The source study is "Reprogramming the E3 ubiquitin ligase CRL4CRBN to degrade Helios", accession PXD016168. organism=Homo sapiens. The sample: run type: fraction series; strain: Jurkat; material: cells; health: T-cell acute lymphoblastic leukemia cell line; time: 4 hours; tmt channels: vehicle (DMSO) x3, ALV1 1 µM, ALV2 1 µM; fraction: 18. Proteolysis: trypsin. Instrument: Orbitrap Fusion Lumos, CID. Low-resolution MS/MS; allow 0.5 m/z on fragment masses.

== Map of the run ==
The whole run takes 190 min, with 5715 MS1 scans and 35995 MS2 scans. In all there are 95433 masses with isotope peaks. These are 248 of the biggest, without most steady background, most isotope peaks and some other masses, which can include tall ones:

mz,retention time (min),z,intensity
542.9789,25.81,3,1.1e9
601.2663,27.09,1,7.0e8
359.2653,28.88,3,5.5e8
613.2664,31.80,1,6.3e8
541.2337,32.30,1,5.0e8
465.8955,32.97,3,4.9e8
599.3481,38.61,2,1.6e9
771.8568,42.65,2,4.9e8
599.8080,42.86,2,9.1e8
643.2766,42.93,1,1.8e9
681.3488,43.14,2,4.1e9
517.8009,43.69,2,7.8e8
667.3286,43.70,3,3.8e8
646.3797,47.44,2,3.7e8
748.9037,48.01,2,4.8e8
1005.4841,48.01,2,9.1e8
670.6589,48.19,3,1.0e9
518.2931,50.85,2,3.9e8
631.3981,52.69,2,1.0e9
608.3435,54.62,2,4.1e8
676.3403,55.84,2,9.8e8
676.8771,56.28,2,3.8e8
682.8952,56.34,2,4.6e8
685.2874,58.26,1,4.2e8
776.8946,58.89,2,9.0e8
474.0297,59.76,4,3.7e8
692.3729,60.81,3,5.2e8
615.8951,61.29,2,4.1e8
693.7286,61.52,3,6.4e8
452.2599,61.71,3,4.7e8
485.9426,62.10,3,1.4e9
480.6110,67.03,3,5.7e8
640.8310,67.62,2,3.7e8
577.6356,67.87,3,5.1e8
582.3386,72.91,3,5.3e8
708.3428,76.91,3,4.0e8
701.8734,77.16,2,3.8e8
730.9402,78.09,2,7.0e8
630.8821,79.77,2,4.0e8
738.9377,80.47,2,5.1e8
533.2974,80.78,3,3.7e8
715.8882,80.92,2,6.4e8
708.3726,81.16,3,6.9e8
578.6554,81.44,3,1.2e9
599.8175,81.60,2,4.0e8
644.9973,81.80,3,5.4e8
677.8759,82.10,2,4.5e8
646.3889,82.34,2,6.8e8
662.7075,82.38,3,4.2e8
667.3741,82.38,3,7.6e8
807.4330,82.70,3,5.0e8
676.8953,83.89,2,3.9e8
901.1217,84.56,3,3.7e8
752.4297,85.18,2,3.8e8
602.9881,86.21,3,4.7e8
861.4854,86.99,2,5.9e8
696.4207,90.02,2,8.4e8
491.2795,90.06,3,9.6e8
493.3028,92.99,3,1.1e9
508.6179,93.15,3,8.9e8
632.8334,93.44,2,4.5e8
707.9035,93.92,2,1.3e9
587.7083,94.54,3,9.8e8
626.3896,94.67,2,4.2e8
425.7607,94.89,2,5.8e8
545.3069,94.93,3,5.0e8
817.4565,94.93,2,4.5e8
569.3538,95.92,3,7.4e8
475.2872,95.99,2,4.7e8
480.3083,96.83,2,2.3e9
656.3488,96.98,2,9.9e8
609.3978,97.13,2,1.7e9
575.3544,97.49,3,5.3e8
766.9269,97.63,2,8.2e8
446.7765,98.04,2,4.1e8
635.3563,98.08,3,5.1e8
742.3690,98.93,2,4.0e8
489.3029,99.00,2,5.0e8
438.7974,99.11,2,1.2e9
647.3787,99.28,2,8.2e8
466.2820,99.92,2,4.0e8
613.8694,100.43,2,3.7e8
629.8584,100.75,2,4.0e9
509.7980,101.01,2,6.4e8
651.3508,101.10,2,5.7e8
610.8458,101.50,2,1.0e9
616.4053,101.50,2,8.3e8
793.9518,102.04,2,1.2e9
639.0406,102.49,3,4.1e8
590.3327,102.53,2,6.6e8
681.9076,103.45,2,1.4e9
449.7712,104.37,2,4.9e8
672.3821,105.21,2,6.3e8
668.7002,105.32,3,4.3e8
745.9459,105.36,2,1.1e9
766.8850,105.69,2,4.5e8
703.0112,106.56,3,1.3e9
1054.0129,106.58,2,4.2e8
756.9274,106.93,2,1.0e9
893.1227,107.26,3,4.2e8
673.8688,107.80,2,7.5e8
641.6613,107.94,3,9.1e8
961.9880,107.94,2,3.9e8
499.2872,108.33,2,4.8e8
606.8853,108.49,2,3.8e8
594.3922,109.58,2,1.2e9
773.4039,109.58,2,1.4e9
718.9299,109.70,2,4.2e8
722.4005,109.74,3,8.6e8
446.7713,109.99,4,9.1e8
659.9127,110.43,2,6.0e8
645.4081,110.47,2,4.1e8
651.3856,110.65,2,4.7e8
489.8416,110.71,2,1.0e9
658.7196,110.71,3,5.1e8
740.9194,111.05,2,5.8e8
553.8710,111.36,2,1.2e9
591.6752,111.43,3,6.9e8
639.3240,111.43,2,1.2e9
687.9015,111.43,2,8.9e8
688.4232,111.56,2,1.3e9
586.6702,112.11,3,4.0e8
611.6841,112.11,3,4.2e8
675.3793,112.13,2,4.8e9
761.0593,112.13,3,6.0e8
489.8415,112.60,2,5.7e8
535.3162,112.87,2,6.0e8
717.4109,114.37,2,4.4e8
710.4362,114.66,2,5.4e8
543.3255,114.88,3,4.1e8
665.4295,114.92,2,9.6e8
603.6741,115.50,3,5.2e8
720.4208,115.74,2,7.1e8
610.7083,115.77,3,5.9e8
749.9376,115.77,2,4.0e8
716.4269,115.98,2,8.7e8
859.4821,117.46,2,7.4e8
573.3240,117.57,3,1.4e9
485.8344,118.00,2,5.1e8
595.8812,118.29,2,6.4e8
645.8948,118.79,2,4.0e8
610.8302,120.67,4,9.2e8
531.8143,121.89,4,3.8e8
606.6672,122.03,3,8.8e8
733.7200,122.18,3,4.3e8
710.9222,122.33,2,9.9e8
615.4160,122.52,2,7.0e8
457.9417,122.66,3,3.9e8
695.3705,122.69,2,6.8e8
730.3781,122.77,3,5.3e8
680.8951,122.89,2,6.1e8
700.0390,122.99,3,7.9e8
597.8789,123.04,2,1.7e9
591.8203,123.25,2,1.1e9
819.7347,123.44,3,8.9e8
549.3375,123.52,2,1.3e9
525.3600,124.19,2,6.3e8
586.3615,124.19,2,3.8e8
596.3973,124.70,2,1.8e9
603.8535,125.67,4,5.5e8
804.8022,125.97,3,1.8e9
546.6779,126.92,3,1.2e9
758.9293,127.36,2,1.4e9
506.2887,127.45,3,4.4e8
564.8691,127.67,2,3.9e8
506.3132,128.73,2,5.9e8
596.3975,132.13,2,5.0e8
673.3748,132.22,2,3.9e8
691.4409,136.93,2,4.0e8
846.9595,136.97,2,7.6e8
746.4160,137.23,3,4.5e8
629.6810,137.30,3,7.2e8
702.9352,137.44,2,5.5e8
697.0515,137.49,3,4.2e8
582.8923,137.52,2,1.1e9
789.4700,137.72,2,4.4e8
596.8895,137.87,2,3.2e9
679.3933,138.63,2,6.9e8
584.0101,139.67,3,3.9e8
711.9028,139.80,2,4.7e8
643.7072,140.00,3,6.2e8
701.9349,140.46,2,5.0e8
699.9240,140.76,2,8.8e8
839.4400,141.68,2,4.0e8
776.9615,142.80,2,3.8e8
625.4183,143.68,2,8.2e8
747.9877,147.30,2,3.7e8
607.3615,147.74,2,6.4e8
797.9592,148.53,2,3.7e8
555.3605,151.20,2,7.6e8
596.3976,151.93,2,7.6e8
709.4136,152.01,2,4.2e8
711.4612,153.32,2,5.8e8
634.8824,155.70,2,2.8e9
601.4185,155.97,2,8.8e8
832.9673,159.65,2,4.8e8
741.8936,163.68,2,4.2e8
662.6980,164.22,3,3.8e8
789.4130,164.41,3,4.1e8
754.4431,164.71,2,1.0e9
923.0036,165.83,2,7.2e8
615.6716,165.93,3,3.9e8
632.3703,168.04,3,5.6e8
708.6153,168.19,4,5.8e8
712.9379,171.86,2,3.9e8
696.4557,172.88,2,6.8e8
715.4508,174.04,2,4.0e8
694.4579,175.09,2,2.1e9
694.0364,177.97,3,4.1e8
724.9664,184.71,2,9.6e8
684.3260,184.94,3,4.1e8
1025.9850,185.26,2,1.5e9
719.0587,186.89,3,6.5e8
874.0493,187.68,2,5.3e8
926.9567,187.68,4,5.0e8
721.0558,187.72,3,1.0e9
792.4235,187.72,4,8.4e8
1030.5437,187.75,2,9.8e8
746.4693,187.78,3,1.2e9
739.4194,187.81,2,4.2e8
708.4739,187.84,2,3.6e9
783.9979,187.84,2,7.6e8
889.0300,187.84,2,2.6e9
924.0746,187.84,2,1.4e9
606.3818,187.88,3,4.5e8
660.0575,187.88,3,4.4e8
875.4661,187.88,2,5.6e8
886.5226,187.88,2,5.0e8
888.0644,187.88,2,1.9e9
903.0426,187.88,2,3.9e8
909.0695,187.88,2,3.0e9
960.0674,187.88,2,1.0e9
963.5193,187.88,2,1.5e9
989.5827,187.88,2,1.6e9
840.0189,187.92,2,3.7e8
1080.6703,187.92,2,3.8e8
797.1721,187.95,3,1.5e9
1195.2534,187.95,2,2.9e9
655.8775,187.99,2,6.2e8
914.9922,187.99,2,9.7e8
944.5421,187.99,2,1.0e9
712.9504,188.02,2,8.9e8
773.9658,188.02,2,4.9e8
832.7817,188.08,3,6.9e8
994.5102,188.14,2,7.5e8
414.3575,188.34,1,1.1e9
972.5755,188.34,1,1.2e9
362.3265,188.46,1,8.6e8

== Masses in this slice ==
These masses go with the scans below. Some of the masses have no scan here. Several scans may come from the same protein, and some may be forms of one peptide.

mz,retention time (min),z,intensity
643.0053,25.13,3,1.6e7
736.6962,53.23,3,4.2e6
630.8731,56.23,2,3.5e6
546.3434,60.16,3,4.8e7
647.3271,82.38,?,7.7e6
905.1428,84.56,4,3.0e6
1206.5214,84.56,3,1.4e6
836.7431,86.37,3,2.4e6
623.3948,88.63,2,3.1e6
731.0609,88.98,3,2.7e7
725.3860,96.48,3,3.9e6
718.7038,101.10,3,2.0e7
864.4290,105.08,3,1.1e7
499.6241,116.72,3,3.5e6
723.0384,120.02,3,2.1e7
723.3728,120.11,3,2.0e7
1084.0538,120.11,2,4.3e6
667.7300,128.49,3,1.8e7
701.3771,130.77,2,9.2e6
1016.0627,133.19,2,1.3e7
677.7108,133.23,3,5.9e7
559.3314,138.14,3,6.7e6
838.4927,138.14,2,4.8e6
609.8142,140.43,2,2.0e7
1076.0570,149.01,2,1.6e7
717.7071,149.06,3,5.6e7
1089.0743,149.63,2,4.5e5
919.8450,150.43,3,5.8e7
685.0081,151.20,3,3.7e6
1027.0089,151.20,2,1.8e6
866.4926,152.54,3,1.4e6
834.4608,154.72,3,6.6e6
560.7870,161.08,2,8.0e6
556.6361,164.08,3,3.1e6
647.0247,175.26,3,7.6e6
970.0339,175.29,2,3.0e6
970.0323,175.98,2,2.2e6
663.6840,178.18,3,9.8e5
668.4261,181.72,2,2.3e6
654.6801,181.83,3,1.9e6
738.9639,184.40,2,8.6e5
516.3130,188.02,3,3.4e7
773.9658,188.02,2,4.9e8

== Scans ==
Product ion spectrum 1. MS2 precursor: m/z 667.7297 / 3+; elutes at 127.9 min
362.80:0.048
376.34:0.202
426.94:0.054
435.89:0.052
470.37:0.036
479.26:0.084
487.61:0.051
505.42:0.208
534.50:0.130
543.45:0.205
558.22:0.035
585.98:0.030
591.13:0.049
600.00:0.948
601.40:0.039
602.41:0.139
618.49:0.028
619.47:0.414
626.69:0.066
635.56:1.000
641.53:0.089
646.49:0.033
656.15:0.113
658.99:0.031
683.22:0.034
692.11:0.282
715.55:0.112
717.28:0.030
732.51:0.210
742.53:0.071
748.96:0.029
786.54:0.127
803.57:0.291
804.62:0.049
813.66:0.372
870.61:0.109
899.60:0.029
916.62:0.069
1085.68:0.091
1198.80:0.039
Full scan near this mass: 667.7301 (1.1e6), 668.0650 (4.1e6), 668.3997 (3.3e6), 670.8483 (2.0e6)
Labelled peaks:
376.34  y1
505.42  y2
619.47  y3
732.51  y4
803.57  y5
916.62  y6
641.53  b4
742.53  b5
870.61  b6
479.26  b7^2
1085.68  b8
543.45  b8^2
1198.80  b9
600.00  b9^2
635.56  b10^2
692.11  b11^2
748.96  b12^2
813.66  b13^2
601.40  y3-H2O
602.41  y3-NH3
715.55  y4-NH3
786.54  y5-NH3
899.60  y6-NH3
470.37  b7-H2O^2
534.50  b8-H2O^2
591.13  b9-H2O^2
683.22  b11-H2O^2
Shortlist:
#1 [+229.1629]-LANLTQSQIALNEK[+229.1629] | 0.99

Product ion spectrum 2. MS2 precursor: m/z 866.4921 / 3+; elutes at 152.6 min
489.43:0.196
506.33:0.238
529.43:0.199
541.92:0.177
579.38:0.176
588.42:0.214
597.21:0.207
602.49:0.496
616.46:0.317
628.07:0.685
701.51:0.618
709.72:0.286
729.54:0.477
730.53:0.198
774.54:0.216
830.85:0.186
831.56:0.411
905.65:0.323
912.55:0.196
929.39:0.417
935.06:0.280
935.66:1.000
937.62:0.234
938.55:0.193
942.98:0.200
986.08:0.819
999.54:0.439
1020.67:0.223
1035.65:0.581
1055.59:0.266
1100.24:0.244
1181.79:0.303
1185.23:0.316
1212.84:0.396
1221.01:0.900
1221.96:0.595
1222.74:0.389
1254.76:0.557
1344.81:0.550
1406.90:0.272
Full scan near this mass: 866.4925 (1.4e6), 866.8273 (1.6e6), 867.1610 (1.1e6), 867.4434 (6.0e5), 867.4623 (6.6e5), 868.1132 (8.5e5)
Labelled peaks:
937.62  y9
935.06  y17^2
529.43  b3
616.46  b4
729.54  b5
597.21  b9^2
709.72  b11^2
830.85  b13^2
929.39  b15^2
905.65  b7-H2O
730.53  b5 M+1
Shortlist:
#1 [+229.1629]-GLESLPPLRPQQN[+0.9840]PVLPVAGER | 0.40
#2 [+229.1629]-GLESLPPLR[+0.9840]PQQNPVLPVAGER | 0.05
#3 [+229.1629]-GLESLPPLRPQ[+0.9840]QNPVLPVAGER | 0.05
#4 something else | 0.50
The doubt is over which residue is modified.

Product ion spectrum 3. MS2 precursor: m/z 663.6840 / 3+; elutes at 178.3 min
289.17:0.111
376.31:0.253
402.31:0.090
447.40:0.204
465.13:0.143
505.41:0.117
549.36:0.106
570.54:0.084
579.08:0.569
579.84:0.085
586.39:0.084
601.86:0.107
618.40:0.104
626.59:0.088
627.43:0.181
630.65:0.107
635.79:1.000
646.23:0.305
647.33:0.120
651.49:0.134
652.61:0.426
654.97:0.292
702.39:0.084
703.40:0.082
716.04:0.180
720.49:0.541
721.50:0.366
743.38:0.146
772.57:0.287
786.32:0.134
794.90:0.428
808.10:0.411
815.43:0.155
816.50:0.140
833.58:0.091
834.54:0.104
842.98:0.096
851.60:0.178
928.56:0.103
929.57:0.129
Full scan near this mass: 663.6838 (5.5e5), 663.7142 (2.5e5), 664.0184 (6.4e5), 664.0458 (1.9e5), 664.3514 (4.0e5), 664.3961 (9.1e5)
Labelled peaks:
289.17  y2
402.31  y3
549.36  y4
720.49  y6
833.58  y7
702.39  b4
815.43  b5
928.56  b6
579.08  b8^2
635.79  b9^2
794.90  b12^2
626.59  b9-H2O^2
654.97  b10-H2O^2
Shortlist:
#1 [+229.1629]-NNS[+27.9949]ELLNNLGNFINR | 0.85
#2 something else | 0.15

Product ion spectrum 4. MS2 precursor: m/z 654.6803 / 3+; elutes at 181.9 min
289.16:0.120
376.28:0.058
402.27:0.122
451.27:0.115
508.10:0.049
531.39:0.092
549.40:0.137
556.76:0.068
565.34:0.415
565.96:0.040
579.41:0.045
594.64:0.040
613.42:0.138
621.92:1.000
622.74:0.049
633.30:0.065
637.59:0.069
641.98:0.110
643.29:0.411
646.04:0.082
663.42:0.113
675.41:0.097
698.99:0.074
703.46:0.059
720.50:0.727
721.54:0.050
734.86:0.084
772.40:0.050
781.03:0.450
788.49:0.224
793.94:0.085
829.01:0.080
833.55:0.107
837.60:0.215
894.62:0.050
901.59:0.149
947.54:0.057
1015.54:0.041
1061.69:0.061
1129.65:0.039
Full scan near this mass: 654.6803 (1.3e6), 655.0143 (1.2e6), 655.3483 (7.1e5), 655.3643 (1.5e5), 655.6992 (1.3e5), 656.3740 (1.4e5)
Against scan 3, the neutral mass is about 27.01 Da lighter. The peaks in common include that scan's y2, y3, y4, y6 and y7. Shifted by that mass, divided by the ion's charge: scan 3's b4 to 675.41, b5 to 788.49, b6 to 901.59, b8^2 to 565.34, b9^2 to 621.92.
Labelled peaks:
289.16  y2
402.27  y3
549.40  y4
663.42  y5
720.50  y6
833.55  y7
947.54  y8
1061.69  y9
675.41  b4
788.49  b5
901.59  b6
1015.54  b7
1129.65  b8
565.34  b8^2
621.92  b9^2
781.03  b12^2
837.60  b13^2
894.62  b14^2
703.46  y6-NH3
531.39  y9^2 or y4-H2O
721.54  y6 M+1
Shortlist:
#1 [+229.1629]-N[+0.9840]NSELLNNLGNFINR | 0.65
#2 [+229.1629]-NN[+0.9840]SELLNNLGNFINR | 0.30
The doubt is over which residue is modified.

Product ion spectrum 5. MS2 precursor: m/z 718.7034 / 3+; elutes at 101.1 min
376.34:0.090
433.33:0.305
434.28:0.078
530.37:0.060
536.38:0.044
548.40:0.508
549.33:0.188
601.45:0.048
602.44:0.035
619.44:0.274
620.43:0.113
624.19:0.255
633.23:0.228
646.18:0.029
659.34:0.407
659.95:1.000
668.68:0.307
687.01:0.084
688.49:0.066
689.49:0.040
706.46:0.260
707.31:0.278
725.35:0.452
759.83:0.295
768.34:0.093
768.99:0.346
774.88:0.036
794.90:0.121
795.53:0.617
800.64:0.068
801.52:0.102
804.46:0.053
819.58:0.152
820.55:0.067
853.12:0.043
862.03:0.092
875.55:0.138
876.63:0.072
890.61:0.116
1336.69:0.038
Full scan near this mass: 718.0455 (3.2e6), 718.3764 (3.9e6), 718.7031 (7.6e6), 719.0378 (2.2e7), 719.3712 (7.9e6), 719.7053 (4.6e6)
Labelled peaks:
376.34  y1
433.33  y2
548.40  y3
619.44  y4
706.46  y5
819.58  y6
890.61  y7
875.55  b6
633.23  b9^2
668.68  b10^2
725.35  b11^2
768.34  b12^2
530.37  y3-H2O
601.45  y4-H2O
801.52  y6-H2O
659.34  b10-H2O^2
794.90  b13-H2O^2
434.28  y2 M+1
549.33  y3 M+1
620.43  y4 M+1
820.55  y6 M+1
876.63  b6 M+1
Shortlist:
#1 [+229.1629]-EAMNSIC[+57.0215]QTALSADGK[+229.1629] | 0.99

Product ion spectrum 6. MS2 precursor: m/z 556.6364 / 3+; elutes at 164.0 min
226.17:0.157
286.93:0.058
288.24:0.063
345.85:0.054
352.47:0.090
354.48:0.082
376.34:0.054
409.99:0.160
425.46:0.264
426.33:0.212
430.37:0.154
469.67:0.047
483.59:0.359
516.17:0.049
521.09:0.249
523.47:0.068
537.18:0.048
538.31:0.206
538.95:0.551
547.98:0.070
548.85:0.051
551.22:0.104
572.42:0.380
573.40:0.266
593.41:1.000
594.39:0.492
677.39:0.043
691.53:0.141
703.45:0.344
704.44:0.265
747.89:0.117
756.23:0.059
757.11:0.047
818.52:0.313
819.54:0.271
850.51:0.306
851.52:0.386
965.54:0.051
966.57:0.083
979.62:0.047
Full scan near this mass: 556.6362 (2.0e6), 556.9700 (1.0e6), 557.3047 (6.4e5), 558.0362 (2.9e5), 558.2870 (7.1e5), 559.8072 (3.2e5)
Labelled peaks:
288.24  y2
425.46  y3
572.42  y4
286.93  y4^2
703.45  y5
352.47  y5^2
850.51  y6
538.31  y8^2
430.37  b2
593.41  b3
345.85  b4^2
818.52  b5
409.99  b5^2
965.54  b6
483.59  b6^2
747.89  b10^2
594.39  b3 M+1
Shortlist:
#1 [+229.1629]-SLYPQFMFHLR | 0.99

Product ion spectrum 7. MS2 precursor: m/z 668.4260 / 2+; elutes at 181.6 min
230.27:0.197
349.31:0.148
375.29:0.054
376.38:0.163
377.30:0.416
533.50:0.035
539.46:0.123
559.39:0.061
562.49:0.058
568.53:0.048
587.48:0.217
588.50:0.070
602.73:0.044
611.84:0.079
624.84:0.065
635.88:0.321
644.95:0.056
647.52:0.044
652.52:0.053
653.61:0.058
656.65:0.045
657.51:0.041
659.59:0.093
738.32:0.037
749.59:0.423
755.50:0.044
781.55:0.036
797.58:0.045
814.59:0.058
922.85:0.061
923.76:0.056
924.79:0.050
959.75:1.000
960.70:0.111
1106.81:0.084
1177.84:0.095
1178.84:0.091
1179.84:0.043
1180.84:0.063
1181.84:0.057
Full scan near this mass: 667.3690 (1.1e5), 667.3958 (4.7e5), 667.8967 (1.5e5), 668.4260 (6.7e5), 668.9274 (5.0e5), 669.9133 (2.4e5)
Labelled peaks:
376.38  y1
539.46  y2
652.52  y3
749.59  y4
375.29  y4^2
959.75  y6
377.30  b1
587.48  b3
797.58  b5
960.70  b6
349.31  a1
559.39  a3
659.59  p-H2O^2
588.50  b3 M+1
Shortlist:
#1 [+229.1629]-FPLPIYK[+229.1629] | 0.99

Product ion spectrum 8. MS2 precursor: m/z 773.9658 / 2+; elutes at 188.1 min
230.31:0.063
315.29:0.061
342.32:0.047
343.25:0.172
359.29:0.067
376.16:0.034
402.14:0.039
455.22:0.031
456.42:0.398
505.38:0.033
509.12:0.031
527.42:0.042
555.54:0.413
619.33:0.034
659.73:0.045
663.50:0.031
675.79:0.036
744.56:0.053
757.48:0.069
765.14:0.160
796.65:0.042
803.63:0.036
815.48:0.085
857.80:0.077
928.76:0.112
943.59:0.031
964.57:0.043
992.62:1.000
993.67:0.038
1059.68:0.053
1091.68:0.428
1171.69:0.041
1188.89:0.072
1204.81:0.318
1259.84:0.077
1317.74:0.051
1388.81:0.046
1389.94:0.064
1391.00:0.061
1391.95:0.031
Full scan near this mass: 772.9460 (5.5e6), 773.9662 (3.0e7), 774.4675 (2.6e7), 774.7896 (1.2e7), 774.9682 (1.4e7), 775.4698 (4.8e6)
Labelled peaks:
359.29  y3
619.33  y5
992.62  y8
1091.68  y9
1204.81  y10
343.25  b1
456.42  b2
555.54  b3
815.48  b5
928.76  b6
1059.68  b7
1188.89  b8
1259.84  b9
342.32  y3-NH3
315.29  a1
527.42  a3
765.14  p-H2O^2
993.67  y8 M+1
Shortlist:
#1 [+229.1629]-LLVPYLMEAIR | 0.99

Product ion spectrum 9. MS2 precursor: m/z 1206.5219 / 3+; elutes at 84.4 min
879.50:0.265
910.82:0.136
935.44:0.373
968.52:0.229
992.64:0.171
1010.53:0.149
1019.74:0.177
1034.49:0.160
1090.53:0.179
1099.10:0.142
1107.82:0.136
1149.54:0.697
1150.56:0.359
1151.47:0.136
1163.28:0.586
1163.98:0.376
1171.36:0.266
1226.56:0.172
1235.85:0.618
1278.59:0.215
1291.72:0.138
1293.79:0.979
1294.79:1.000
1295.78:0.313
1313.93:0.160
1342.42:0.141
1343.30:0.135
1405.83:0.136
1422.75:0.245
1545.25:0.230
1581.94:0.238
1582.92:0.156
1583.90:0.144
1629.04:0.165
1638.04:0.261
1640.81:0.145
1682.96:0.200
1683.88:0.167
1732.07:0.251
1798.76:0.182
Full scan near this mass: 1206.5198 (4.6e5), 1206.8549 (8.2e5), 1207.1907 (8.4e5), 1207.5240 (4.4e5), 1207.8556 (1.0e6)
Labelled peaks:
879.50  y5
992.64  y6
1293.79  y9
1581.94  y11
1682.96  y12
910.82  y13^2
1342.42  y21^2
935.44  b6
1034.49  b7
1149.54  b8
1278.59  b9
1640.81  b12
1798.76  b14
968.52  b15^2
1099.10  b17^2
1163.28  b18^2
1313.93  b21^2
1150.56  b8 M+1
1294.79  y9 M+1
1582.92  y11 M+1
1683.88  y12 M+1
Shortlist:
#1 [+229.1629]-DGEC[+57.0215]EDVDEC[+57.0215]AMGTHTC[+57.0215]QPGFLC[+57.0215]QNTK[+229.1629] | 0.99

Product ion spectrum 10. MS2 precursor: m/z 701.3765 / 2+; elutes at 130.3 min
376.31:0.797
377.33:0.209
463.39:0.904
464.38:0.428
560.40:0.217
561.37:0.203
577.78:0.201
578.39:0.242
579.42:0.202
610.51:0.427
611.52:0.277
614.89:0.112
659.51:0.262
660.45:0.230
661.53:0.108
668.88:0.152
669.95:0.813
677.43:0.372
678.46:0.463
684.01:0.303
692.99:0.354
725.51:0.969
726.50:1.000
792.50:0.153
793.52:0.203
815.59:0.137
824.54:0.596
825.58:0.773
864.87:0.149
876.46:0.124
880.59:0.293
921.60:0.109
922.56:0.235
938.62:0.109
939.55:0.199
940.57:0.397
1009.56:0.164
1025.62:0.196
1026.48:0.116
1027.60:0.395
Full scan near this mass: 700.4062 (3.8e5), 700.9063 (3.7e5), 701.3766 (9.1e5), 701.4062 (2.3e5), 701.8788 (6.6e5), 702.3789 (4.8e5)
Labelled peaks:
376.31  y1
463.39  y2
610.51  y3
725.51  y4
824.54  y5
578.39  b5
677.43  b6
792.50  b7
939.55  b8
560.40  b5-H2O
659.51  b6-H2O
921.60  b8-H2O
377.33  y1 M+1
Shortlist:
#1 TFESLVDFSK[+229.1629] | 0.99

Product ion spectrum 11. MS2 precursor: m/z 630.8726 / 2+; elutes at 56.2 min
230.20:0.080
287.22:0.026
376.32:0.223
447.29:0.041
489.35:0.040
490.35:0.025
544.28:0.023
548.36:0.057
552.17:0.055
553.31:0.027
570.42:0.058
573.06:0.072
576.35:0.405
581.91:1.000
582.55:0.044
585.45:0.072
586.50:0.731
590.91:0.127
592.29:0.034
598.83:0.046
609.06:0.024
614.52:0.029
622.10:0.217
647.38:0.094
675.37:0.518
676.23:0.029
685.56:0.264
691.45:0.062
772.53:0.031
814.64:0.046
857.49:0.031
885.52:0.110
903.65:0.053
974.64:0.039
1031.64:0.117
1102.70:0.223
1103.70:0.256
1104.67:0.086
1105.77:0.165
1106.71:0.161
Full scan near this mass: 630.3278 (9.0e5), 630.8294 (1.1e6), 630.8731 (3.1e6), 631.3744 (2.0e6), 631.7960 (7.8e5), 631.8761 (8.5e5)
Labelled peaks:
376.32  y1
489.35  y2
586.50  y3
685.56  y4
814.64  y5
974.64  y6
287.22  b1
447.29  b2
576.35  b3
675.37  b4
772.53  b5
885.52  b6
548.36  a3
647.38  a4
857.49  a6
622.10  p-H2O^2
676.23  b4 M+1
Shortlist:
#1 [+229.1629]-GC[+57.0215]EVPLK[+229.1629] | 0.99

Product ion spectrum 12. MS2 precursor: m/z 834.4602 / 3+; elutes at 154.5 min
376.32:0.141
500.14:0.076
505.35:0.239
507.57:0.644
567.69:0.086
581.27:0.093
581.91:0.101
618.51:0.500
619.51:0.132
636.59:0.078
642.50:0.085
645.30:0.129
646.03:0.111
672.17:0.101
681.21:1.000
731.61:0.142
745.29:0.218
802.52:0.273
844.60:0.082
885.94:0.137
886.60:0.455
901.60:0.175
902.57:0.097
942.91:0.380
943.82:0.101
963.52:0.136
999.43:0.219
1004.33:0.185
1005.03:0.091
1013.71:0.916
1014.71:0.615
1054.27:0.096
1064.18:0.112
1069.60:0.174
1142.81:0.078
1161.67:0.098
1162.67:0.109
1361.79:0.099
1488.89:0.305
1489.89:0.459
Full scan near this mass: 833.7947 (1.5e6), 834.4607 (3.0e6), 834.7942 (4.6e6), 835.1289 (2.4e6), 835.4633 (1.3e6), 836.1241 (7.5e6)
Labelled peaks:
376.32  y1
505.35  y2
618.51  y3
731.61  y4
802.52  y5
1013.71  y7
507.57  y7^2
642.50  b4
844.60  b6
901.60  b7
500.14  b8^2
1161.67  b9
581.27  b9^2
645.30  b10^2
681.21  b11^2
1488.89  b12
745.29  b12^2
885.94  b15^2
942.91  b16^2
999.43  b17^2
636.59  b10-H2O^2
672.17  b11-H2O^2
619.51  y3 M+1
902.57  b7 M+1
1014.71  y7 M+1
Shortlist:
#1 [+229.1629]-IGIEDSGPYQAQPNAILEK[+229.1629] | 0.99

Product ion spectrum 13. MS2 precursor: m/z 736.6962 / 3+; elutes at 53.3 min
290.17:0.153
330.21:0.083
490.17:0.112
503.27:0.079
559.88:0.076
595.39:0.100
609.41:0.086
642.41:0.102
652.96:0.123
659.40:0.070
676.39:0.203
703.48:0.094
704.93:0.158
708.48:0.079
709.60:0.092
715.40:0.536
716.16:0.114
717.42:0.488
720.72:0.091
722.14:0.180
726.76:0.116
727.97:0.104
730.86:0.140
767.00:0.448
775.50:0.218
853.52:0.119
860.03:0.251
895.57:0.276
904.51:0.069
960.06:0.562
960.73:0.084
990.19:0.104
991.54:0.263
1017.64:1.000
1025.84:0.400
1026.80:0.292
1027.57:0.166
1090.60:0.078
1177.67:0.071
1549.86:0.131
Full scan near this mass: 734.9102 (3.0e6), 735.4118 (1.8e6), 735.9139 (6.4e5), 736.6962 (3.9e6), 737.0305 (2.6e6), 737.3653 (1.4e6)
Labelled peaks:
290.17  y2
490.17  y4
676.39  y5
775.50  y6
904.51  y7
991.54  y8
1090.60  y9
1177.67  y10
726.76  y13^2
1549.86  y14
853.52  y15^2
503.27  b3
330.21  b4^2
559.88  b9^2
609.41  b10^2
652.96  b11^2
717.42  b12^2
767.00  b13^2
860.03  b14^2
895.57  b15^2
960.06  b16^2
1017.64  b17^2
642.41  b4-NH3
708.48  b12-H2O^2
730.86  p-H2O^3
Shortlist:
#1 [+229.1629]-GSERPSTSSVSEVWAEDR | 0.99

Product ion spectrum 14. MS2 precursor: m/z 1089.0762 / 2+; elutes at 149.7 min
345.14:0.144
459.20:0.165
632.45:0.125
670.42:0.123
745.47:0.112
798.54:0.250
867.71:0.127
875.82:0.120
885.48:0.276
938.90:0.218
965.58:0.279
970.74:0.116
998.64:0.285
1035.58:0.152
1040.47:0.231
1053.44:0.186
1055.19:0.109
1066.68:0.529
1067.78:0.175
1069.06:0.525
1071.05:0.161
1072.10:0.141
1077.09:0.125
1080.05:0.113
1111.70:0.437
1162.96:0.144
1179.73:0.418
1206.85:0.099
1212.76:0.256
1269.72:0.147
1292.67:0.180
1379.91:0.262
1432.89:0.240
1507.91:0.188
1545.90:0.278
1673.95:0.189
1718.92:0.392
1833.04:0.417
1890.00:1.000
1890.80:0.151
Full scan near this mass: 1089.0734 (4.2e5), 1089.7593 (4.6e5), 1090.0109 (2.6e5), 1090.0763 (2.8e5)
Labelled peaks:
632.45  y5
745.47  y6
965.58  y8
1066.68  y9
1179.73  y10
1292.67  y11
1379.91  y12
1507.91  y13
1718.92  y15
1833.04  y16
345.14  b1
459.20  b2
670.42  b4
798.54  b5
885.48  b6
998.64  b7
1111.70  b8
1212.76  b9
1269.72  b10
1432.89  b11
1545.90  b12
1673.95  b13
1890.00  b15
970.74  a7
1080.05  p-H2O^2
1067.78  y9 M+1
Shortlist:
#1 [+229.1629]-DNPNQSLLTGYIQTDLR | 0.99

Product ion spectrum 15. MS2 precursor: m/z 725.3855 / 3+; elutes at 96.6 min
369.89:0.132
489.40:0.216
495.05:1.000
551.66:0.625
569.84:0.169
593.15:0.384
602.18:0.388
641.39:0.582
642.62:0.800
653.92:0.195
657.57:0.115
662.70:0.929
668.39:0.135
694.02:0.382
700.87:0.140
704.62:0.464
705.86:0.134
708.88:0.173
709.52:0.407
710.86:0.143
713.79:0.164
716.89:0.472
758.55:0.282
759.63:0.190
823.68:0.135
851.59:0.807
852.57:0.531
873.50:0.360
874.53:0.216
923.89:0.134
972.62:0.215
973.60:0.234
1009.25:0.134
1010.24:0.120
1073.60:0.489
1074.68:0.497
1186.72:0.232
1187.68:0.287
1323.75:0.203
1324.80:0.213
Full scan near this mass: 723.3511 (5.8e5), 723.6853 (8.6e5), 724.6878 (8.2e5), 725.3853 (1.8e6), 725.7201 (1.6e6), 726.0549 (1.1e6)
Labelled peaks:
657.57  y6
758.55  y7
873.50  y8
1073.60  y10
1186.72  y11
1323.75  y12
662.70  y12^2
641.39  b4
369.89  b5^2
851.59  b6
495.05  b7^2
551.66  b8^2
602.18  b9^2
708.88  b11^2
923.89  b15^2
642.62  b10-H2O^2
852.57  b6 M+1
874.53  y8 M+1
Shortlist:
#1 [+229.1629]-EAPNPIHLTVDTSLQN[-17.0265]GR | 0.60
#2 [+229.1629]-EAPNPIHLTVDTSLQ[-17.0265]NGR | 0.10
#3 something else | 0.30
The doubt is over which residue is modified.

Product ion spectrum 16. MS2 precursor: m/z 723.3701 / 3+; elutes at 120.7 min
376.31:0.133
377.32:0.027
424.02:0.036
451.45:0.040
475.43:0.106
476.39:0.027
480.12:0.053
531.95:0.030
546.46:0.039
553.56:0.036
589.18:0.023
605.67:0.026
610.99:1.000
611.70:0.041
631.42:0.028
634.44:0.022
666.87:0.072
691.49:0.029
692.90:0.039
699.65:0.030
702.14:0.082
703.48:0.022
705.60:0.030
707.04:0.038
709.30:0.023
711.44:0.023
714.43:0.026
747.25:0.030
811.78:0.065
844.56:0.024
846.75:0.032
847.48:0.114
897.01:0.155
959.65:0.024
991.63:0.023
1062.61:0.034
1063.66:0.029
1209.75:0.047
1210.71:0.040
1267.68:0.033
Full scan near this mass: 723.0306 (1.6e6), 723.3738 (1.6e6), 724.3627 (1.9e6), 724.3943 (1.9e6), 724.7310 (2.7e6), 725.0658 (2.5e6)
Labelled peaks:
376.31  y1
475.43  y2
546.46  y3
451.45  y6^2
553.56  y8^2
1267.68  b9
634.44  b9^2
847.48  b13^2
377.32  y1 M+1
476.39  y2 M+1
Shortlist:
#1 [+229.1629]-EN[+0.9840]IEEFAM[+15.9949]GPEEAVK[+229.1629] | 0.60
#2 [+229.1629]-ENIEEFAM[+15.9949]GPEEAVK[+229.1629] selected as M+1 | 0.30
A deamidated peptide is hard to tell from a heavier isotope of the unmodified one.

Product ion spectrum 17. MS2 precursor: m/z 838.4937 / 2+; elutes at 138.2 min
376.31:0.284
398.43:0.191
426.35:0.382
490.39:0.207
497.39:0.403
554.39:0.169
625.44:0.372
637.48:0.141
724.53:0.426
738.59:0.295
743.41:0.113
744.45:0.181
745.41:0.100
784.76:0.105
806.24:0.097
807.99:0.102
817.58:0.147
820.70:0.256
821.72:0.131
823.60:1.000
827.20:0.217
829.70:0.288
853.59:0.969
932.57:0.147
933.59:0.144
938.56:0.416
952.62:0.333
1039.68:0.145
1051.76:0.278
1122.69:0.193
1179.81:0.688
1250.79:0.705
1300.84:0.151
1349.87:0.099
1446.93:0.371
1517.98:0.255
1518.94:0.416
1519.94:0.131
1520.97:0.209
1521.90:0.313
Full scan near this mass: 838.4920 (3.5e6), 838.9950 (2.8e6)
Labelled peaks:
376.31  y1
490.39  y2
637.48  y3
724.53  y4
823.60  y5
938.56  y6
1051.76  y7
1122.69  y8
1179.81  y9
1250.79  y10
1349.87  y11
426.35  b2
497.39  b3
554.39  b4
625.44  b5
738.59  b6
853.59  b7
952.62  b8
1039.68  b9
1300.84  b11
398.43  a2
829.70  p-H2O^2
Shortlist:
#1 [+229.1629]-PVAGALDVSFNK[+229.1629] | 0.99

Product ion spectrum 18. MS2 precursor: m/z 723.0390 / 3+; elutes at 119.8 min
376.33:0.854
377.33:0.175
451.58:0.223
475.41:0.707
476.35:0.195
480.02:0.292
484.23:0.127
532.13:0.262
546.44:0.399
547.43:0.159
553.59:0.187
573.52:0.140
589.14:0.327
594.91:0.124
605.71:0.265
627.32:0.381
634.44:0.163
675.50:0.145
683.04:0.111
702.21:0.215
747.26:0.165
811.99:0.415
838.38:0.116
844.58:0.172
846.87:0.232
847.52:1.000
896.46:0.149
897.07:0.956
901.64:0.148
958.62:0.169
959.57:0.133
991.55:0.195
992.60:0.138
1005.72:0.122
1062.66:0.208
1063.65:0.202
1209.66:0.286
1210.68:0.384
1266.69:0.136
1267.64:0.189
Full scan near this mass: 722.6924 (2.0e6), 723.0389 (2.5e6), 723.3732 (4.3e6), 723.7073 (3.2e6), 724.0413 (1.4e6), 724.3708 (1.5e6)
Labelled peaks:
376.33  y1
475.41  y2
546.44  y3
675.50  y4
901.64  y6
451.58  y6^2
958.62  y7
480.02  y7^2
553.59  y8^2
589.14  y9^2
844.58  b5
991.55  b6
1062.66  b7
532.13  b7^2
1209.66  b8
605.71  b8^2
1266.69  b9
747.26  b11^2
846.87  b13^2
377.33  y1 M+1
476.35  y2 M+1
547.43  y3 M+1
992.60  b6 M+1
Shortlist:
#1 [+229.1629]-ENIEEFAM[+15.9949]GPEEAVK[+229.1629] | 0.99

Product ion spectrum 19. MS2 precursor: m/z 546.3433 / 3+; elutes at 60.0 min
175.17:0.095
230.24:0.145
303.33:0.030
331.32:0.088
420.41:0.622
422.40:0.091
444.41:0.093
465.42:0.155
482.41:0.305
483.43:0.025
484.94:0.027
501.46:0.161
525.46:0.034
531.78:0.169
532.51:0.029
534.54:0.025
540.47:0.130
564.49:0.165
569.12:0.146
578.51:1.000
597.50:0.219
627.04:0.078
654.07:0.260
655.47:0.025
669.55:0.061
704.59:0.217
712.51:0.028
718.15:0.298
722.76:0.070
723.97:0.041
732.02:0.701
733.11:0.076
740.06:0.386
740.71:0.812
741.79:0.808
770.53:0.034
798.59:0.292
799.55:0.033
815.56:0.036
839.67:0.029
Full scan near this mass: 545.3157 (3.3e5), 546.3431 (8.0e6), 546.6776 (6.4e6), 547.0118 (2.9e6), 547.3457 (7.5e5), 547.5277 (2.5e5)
Labelled peaks:
175.17  y1
482.41  y4
839.67  y5
420.41  y5^2
484.94  y6^2
569.12  y8^2
597.50  y9^2
654.07  y10^2
331.32  b1
444.41  b2
501.46  b3
669.55  b5
798.59  b6
578.51  b7^2
627.04  b8^2
732.02  b10^2
465.42  y4-NH3
303.33  a1
540.47  p-H2O^3
799.55  b6 M+1
Shortlist:
#1 [+229.1629]-TLGPAEK[+229.1629]PPLR | 0.99

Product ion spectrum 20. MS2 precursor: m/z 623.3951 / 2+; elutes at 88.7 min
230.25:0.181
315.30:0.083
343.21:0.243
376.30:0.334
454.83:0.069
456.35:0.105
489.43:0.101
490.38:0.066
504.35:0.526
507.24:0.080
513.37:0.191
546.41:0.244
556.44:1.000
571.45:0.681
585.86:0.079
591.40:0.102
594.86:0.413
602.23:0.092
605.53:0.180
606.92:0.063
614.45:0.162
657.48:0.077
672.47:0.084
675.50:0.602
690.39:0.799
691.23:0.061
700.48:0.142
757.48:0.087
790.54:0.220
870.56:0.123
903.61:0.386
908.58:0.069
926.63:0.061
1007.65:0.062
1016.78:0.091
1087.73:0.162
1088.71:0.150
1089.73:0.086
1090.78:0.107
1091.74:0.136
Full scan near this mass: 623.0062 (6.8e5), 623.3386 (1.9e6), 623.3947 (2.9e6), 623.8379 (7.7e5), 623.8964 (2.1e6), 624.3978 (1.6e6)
Labelled peaks:
376.30  y1
489.43  y2
546.41  y3
675.50  y4
790.54  y5
903.61  y6
343.21  b1
456.35  b2
571.45  b3
700.48  b4
757.48  b5
870.56  b6
657.48  y4-H2O
315.30  a1
672.47  a4
614.45  p-H2O^2
Shortlist:
#1 [+229.1629]-IIDEGLK[+229.1629] | 0.99

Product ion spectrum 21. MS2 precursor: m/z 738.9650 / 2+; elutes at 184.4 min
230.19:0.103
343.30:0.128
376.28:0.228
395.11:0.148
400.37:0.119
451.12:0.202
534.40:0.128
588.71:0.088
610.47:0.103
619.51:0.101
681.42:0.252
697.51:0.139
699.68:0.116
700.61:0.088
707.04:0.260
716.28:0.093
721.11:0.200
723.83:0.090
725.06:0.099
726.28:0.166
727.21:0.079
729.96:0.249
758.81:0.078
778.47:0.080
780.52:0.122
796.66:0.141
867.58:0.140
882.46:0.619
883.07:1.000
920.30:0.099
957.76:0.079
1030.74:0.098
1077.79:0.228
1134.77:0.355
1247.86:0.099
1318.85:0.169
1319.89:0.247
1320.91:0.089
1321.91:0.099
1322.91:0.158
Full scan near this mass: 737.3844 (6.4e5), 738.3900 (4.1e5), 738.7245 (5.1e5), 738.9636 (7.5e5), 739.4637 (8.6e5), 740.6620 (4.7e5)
Labelled peaks:
376.28  y1
534.40  y3
681.42  y4
780.52  y5
867.58  y6
1077.79  y8
1134.77  y9
343.30  b1
400.37  b2
610.47  b4
697.51  b5
796.66  b6
1030.74  b8
778.47  b6-H2O
729.96  p-H2O^2
Shortlist:
#1 [+229.1629]-LGPLSVFSAK[+229.1629] | 0.99

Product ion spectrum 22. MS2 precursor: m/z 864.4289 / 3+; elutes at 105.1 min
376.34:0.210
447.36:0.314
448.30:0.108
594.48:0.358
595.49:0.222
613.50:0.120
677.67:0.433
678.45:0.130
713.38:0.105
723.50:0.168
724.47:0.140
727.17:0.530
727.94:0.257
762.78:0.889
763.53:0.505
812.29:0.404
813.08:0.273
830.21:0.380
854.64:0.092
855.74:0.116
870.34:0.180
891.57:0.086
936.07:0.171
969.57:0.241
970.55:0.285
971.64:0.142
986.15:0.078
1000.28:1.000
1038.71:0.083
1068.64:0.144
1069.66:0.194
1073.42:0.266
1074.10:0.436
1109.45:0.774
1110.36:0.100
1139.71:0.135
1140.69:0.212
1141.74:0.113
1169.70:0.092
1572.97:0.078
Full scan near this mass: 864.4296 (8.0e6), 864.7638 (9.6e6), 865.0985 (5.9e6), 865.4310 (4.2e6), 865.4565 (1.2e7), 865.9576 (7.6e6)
Labelled peaks:
376.34  y1
447.36  y2
594.48  y3
723.50  y4
854.64  y5
969.57  y6
1068.64  y7
1139.71  y8
677.67  b10^2
727.17  b11^2
762.78  b12^2
812.29  b13^2
1073.42  b17^2
448.30  y2 M+1
Shortlist:
#1 [+229.1629]-SVPHNESEDEVAVDMEFAK[+229.1629] | 0.99

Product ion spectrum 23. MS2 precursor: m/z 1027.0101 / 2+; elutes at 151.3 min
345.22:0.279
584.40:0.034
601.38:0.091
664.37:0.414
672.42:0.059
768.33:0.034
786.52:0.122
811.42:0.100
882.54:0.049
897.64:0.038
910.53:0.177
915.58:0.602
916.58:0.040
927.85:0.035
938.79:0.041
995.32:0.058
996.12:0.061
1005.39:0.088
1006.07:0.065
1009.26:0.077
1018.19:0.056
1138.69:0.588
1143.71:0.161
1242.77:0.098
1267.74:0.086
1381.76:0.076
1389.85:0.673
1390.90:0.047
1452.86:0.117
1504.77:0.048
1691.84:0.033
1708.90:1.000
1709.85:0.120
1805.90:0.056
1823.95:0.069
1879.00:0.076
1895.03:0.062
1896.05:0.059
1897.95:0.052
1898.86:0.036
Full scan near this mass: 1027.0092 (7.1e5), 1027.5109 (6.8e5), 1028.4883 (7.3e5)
Labelled peaks:
601.38  y5
672.42  y6
786.52  y7
915.58  y8
1143.71  y10
1242.77  y11
1389.85  y12
1504.77  y13
1708.90  y15
345.22  b1
664.37  b4
811.42  b5
910.53  b6
1138.69  b8
1267.74  b9
1381.76  b10
1452.86  b11
1879.00  b15
584.40  y5-NH3
897.64  y8-H2O
1691.84  y15-NH3
882.54  a6
1018.19  p-H2O^2
916.58  y8 M+1
1390.90  y12 M+1
1709.85  y15 M+1
Shortlist:
#1 [+229.1629]-N[+0.9840]GFDFVIDENAPVTER | 0.99

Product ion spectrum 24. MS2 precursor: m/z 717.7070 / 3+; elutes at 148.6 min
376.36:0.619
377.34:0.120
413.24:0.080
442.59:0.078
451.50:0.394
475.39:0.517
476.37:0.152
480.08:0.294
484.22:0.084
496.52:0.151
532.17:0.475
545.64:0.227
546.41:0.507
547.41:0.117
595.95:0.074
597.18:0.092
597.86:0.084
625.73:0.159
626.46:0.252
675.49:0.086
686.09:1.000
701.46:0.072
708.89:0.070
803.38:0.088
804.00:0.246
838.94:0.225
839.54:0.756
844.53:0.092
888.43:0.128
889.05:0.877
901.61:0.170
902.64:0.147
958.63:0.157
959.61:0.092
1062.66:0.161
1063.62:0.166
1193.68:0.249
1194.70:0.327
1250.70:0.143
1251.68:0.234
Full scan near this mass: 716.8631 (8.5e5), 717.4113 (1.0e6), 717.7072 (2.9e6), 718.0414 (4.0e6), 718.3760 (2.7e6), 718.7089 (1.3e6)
Compared with scan 18, the neutral mass is about 16.00 Da lighter. The peaks in common include scan 18's y1, y2, y3, y4, y6, y6^2, y7 and y7^2. Moved by the same mass, divided by the ion's charge: that scan's b8 to 1193.68, b9 to 1250.70, b13^2 to 838.94, y8^2 to 545.64.
Labelled peaks:
376.36  y1
475.39  y2
546.41  y3
675.49  y4
901.61  y6
451.50  y6^2
958.63  y7
480.08  y7^2
545.64  y8^2
844.53  b5
496.52  b6^2
1062.66  b7
532.17  b7^2
1193.68  b8
597.18  b8^2
1250.70  b9
625.73  b9^2
803.38  b12^2
838.94  b13^2
377.34  y1 M+1
476.37  y2 M+1
547.41  y3 M+1
959.61  y7 M+1
Shortlist:
#1 [+229.1629]-ENIEEFAMGPEEAVK[+229.1629] | 0.99

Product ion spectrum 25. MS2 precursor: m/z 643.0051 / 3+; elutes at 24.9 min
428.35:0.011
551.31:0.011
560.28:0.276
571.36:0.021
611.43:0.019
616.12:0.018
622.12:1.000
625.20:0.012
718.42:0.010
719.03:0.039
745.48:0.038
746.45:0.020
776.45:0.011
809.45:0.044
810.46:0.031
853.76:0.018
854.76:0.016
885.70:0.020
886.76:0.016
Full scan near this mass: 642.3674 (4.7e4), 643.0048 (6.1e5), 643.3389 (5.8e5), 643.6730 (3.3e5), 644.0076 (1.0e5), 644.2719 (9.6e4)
Labelled peaks: no ion series assigned
Shortlist: no reliable match

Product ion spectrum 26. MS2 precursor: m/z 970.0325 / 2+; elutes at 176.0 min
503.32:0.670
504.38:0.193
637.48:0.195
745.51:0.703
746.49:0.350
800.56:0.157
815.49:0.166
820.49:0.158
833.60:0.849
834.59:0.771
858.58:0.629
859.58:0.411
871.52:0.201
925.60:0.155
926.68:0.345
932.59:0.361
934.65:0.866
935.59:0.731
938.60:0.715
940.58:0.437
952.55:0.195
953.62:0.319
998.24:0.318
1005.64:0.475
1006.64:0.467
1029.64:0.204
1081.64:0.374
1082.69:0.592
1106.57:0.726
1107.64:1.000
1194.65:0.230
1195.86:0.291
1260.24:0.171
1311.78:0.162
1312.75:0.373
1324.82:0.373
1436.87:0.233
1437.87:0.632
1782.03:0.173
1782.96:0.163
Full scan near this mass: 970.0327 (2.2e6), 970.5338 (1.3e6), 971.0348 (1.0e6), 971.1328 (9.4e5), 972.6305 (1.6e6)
Labelled peaks:
637.48  y3
934.65  y6
1081.64  y7
1194.65  y8
1436.87  y10
503.32  b3
745.51  b5
858.58  b6
1005.64  b7
820.49  y5-NH3
504.38  b3 M+1
746.49  b5 M+1
859.58  b6 M+1
Shortlist:
#1 [+229.1629]-SADLEIFPAENFK[+229.1629] | 0.90

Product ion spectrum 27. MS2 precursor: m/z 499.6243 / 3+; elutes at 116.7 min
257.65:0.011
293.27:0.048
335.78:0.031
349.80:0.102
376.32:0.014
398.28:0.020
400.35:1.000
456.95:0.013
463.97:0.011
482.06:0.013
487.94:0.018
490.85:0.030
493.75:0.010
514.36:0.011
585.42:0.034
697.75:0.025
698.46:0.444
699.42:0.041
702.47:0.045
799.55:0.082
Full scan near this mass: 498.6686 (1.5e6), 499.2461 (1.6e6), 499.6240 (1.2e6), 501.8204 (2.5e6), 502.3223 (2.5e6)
Labelled peaks:
702.47  y6
799.55  y7
400.35  y7^2
514.36  b2
585.42  b3
293.27  b3^2
698.46  b4
349.80  b4^2
398.28  b5^2
699.42  b4 M+1
Shortlist:
#1 [+229.1629]-FHALPPFSVPR | 0.90

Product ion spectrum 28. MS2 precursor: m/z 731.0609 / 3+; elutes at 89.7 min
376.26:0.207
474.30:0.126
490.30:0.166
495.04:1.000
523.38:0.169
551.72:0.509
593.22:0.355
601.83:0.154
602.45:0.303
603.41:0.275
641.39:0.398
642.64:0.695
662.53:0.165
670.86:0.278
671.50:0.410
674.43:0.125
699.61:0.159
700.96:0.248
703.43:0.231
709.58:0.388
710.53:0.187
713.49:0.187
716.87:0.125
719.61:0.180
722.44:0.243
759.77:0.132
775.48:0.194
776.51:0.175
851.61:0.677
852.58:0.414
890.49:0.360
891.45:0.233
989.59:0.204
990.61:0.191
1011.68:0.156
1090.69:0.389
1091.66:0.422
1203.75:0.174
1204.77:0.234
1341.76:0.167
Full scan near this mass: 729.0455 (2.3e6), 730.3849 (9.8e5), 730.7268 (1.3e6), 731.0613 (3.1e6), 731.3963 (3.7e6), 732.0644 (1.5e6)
Labelled peaks:
474.30  y4
674.43  y6
775.48  y7
890.49  y8
989.59  y9
1090.69  y10
1203.75  y11
670.86  y12^2
641.39  b4
851.61  b6
551.72  b8^2
601.83  b9^2
759.77  b12^2
642.64  b10-H2O^2
495.04  b7^2 or y9^2
852.58  b6 M+1
891.45  y8 M+1
Shortlist:
#1 [+229.1629]-EAPNPIHLTVDTSLQNGR | 0.99

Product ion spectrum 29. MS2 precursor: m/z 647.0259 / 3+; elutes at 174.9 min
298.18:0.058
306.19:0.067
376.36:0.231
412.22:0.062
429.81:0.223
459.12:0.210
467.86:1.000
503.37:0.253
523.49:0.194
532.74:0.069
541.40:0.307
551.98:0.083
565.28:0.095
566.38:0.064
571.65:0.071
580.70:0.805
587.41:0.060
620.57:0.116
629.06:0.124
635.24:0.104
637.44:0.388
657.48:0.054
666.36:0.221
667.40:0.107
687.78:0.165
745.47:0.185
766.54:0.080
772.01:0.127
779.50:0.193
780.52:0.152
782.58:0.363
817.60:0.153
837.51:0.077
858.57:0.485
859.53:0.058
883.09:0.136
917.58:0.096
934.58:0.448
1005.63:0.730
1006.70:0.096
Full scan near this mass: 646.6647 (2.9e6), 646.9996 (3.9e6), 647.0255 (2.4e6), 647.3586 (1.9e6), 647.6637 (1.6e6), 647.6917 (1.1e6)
The same neutral mass as scan 26, at another charge. Recurring here: scan 26's b3, b5, b6, b7, y3 and y6.
Labelled peaks:
376.36  y1
523.49  y2
637.44  y3
766.54  y4
837.51  y5
934.58  y6
467.86  y6^2
541.40  y7^2
503.37  b3
745.47  b5
858.57  b6
429.81  b6^2
1005.63  b7
551.98  b8^2
587.41  b9^2
782.58  b12^2
917.58  y6-NH3
859.53  b6 M+1
1006.70  b7 M+1
Shortlist:
#1 [+229.1629]-SADLEIFPAENFK[+229.1629] | 0.99

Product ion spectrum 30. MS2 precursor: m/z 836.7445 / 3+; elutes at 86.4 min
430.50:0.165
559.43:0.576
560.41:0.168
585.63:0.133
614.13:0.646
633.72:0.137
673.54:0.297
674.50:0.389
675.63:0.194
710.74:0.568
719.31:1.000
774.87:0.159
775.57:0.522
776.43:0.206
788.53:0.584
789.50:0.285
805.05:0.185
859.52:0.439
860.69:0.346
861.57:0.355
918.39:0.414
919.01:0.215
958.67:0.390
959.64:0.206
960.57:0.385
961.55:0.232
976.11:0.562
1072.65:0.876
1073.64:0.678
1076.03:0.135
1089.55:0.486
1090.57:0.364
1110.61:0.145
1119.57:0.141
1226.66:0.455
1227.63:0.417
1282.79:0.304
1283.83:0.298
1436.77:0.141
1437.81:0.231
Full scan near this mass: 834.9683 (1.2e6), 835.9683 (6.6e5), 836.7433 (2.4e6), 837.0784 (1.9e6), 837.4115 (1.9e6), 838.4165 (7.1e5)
Labelled peaks:
559.43  y5
674.50  y6
789.50  y7
960.57  y9
1089.55  y10
1226.66  y11
614.13  y11^2
1436.77  y13
719.31  y13^2
673.54  b5
788.53  b6
859.52  b7
430.50  b7^2
958.67  b8
1072.65  b9
585.63  b10^2
1282.79  b11
710.74  b12^2
774.87  b13^2
918.39  b16^2 or y17^2
560.41  y5 M+1
675.63  y6 M+1
959.64  b8 M+1
961.55  y9 M+1
1073.64  b9 M+1
1090.57  y10 M+1
1227.63  y11 M+1
1283.83  b11 M+1
Shortlist:
#1 [+229.1629]-GSALDDAVNPLHENGDDSLSPR | 0.99

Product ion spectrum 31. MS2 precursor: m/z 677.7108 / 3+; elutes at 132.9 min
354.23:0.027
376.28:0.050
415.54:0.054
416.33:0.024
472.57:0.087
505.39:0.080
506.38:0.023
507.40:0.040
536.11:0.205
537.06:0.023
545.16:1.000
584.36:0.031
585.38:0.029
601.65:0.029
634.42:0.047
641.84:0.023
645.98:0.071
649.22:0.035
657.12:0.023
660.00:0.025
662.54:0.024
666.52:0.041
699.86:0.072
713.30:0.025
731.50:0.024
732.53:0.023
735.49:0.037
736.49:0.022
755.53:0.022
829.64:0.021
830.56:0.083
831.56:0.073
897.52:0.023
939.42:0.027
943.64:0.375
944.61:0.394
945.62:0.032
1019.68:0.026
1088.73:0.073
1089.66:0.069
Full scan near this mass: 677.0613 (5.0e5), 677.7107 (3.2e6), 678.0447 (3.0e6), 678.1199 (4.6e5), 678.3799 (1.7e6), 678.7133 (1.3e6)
Labelled peaks:
376.28  y1
505.39  y2
634.42  y3
735.49  y4
1088.73  y7
545.16  y7^2
601.65  y8^2
731.50  b4
830.56  b5
943.64  b6
472.57  b6^2
536.11  y7-H2O^2
506.38  y2 M+1
736.49  y4 M+1
Shortlist:
#1 [+229.1629]-WSVEVIPQQTEEK[+229.1629] | 0.99

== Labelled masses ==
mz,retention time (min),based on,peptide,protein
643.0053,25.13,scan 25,unknown,-
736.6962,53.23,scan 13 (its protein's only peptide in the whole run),[+229.1629]-GSERPSTSSVSEVWAEDR,TDRD3 (rests on one peptide)
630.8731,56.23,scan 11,[+229.1629]-GC[+57.0215]EVPLK[+229.1629],PHF20
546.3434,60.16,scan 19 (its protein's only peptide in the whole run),[+229.1629]-TLGPAEK[+229.1629]PPLR,RCSD1 (rests on one peptide)
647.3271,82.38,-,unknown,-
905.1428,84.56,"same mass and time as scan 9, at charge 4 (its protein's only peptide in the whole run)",[+229.1629]-DGEC[+57.0215]EDVDEC[+57.0215]AMGTHTC[+57.0215]QPGFLC[+57.0215]QNTK[+229.1629],FBLN2 (rests on one peptide)
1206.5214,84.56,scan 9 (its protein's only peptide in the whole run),[+229.1629]-DGEC[+57.0215]EDVDEC[+57.0215]AMGTHTC[+57.0215]QPGFLC[+57.0215]QNTK[+229.1629],FBLN2 (rests on one peptide)
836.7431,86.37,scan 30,[+229.1629]-GSALDDAVNPLHENGDDSLSPR,PHF20
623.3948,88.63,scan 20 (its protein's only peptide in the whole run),[+229.1629]-IIDEGLK[+229.1629],METTL18 (rests on one peptide)
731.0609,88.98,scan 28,[+229.1629]-EAPNPIHLTVDTSLQNGR,EIF3F
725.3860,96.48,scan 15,[+229.1629]-EAPNPIHLTVDTSLQN[-17.0265]GR (uncertain),"EIF3F, if the peptide is right"
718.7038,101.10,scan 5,[+229.1629]-EAMNSIC[+57.0215]QTALSADGK[+229.1629],OBI1
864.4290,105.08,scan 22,[+229.1629]-SVPHNESEDEVAVDMEFAK[+229.1629],EIF3F
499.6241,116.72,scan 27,[+229.1629]-FHALPPFSVPR,PITPNM2
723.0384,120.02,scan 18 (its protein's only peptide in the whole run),[+229.1629]-ENIEEFAM[+15.9949]GPEEAVK[+229.1629],ARMC6 (rests on one peptide)
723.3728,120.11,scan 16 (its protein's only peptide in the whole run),[+229.1629]-EN[+0.9840]IEEFAM[+15.9949]GPEEAVK[+229.1629] (uncertain),ARMC6 (rests on one peptide)
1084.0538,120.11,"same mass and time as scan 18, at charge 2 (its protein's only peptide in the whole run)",[+229.1629]-ENIEEFAM[+15.9949]GPEEAVK[+229.1629],ARMC6 (rests on one peptide)
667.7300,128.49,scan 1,[+229.1629]-LANLTQSQIALNEK[+229.1629],EIF3F
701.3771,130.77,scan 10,TFESLVDFSK[+229.1629],HADH
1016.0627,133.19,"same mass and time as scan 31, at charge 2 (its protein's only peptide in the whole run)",[+229.1629]-WSVEVIPQQTEEK[+229.1629],DGKA (rests on one peptide)
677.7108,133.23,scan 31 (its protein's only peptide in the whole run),[+229.1629]-WSVEVIPQQTEEK[+229.1629],DGKA (rests on one peptide)
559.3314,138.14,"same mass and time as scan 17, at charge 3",[+229.1629]-PVAGALDVSFNK[+229.1629],COPS8
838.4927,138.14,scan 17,[+229.1629]-PVAGALDVSFNK[+229.1629],COPS8
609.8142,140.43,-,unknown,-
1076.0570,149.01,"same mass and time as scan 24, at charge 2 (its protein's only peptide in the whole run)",[+229.1629]-ENIEEFAMGPEEAVK[+229.1629],ARMC6 (rests on one peptide)
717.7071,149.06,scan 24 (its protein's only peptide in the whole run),[+229.1629]-ENIEEFAMGPEEAVK[+229.1629],ARMC6 (rests on one peptide)
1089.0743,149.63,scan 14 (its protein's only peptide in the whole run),[+229.1629]-DNPNQSLLTGYIQTDLR,STARD4 (rests on one peptide)
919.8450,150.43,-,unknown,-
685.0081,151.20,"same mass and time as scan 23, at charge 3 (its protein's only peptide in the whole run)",[+229.1629]-N[+0.9840]GFDFVIDENAPVTER,PMS2 (rests on one peptide)
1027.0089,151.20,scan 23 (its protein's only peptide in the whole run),[+229.1629]-N[+0.9840]GFDFVIDENAPVTER,PMS2 (rests on one peptide)
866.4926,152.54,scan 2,[+229.1629]-GLESLPPLRPQQN[+0.9840]PVLPVAGER (only a guess),"MARS1, if the peptide is right"
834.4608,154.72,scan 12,[+229.1629]-IGIEDSGPYQAQPNAILEK[+229.1629],CERS5
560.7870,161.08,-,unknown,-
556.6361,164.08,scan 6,[+229.1629]-SLYPQFMFHLR,SEC23B (or a close relative)
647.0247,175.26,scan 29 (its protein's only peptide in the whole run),[+229.1629]-SADLEIFPAENFK[+229.1629],AP4E1 (rests on one peptide)
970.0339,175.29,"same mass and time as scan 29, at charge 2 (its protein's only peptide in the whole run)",[+229.1629]-SADLEIFPAENFK[+229.1629],AP4E1 (rests on one peptide)
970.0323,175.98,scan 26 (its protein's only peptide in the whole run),[+229.1629]-SADLEIFPAENFK[+229.1629],AP4E1 (rests on one peptide)
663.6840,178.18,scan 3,[+229.1629]-NNS[+27.9949]ELLNNLGNFINR,MARS1
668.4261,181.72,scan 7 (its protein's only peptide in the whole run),[+229.1629]-FPLPIYK[+229.1629],SLC23A2 (rests on one peptide)
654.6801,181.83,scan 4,[+229.1629]-N[+0.9840]NSELLNNLGNFINR (site uncertain),MARS1
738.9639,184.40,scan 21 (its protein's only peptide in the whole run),[+229.1629]-LGPLSVFSAK[+229.1629],RHPN1 (rests on one peptide)
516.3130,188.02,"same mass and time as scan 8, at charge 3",[+229.1629]-LLVPYLMEAIR,HADH
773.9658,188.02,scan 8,[+229.1629]-LLVPYLMEAIR,HADH

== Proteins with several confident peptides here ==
- Scans 1, 22 and 28: 3 peptides of Eukaryotic translation initiation factor 3 subunit F (EIF3F, O00303). These scans cover residues 136-154, 193-210 and 340-353 of its 357 residues. Scan 15 may belong here too.
- Scans 8 and 10: 2 peptides of Hydroxyacyl-coenzyme A dehydrogenase, mitochondrial (HADH, Q16836). These scans cover residues 193-202 and 222-232 of its 314 residues.
- Scans 11 and 30: 2 peptides of PHD finger protein 20 (PHF20, Q9BVI0). These scans cover residues 293-299 and 861-882 of its 1012 residues.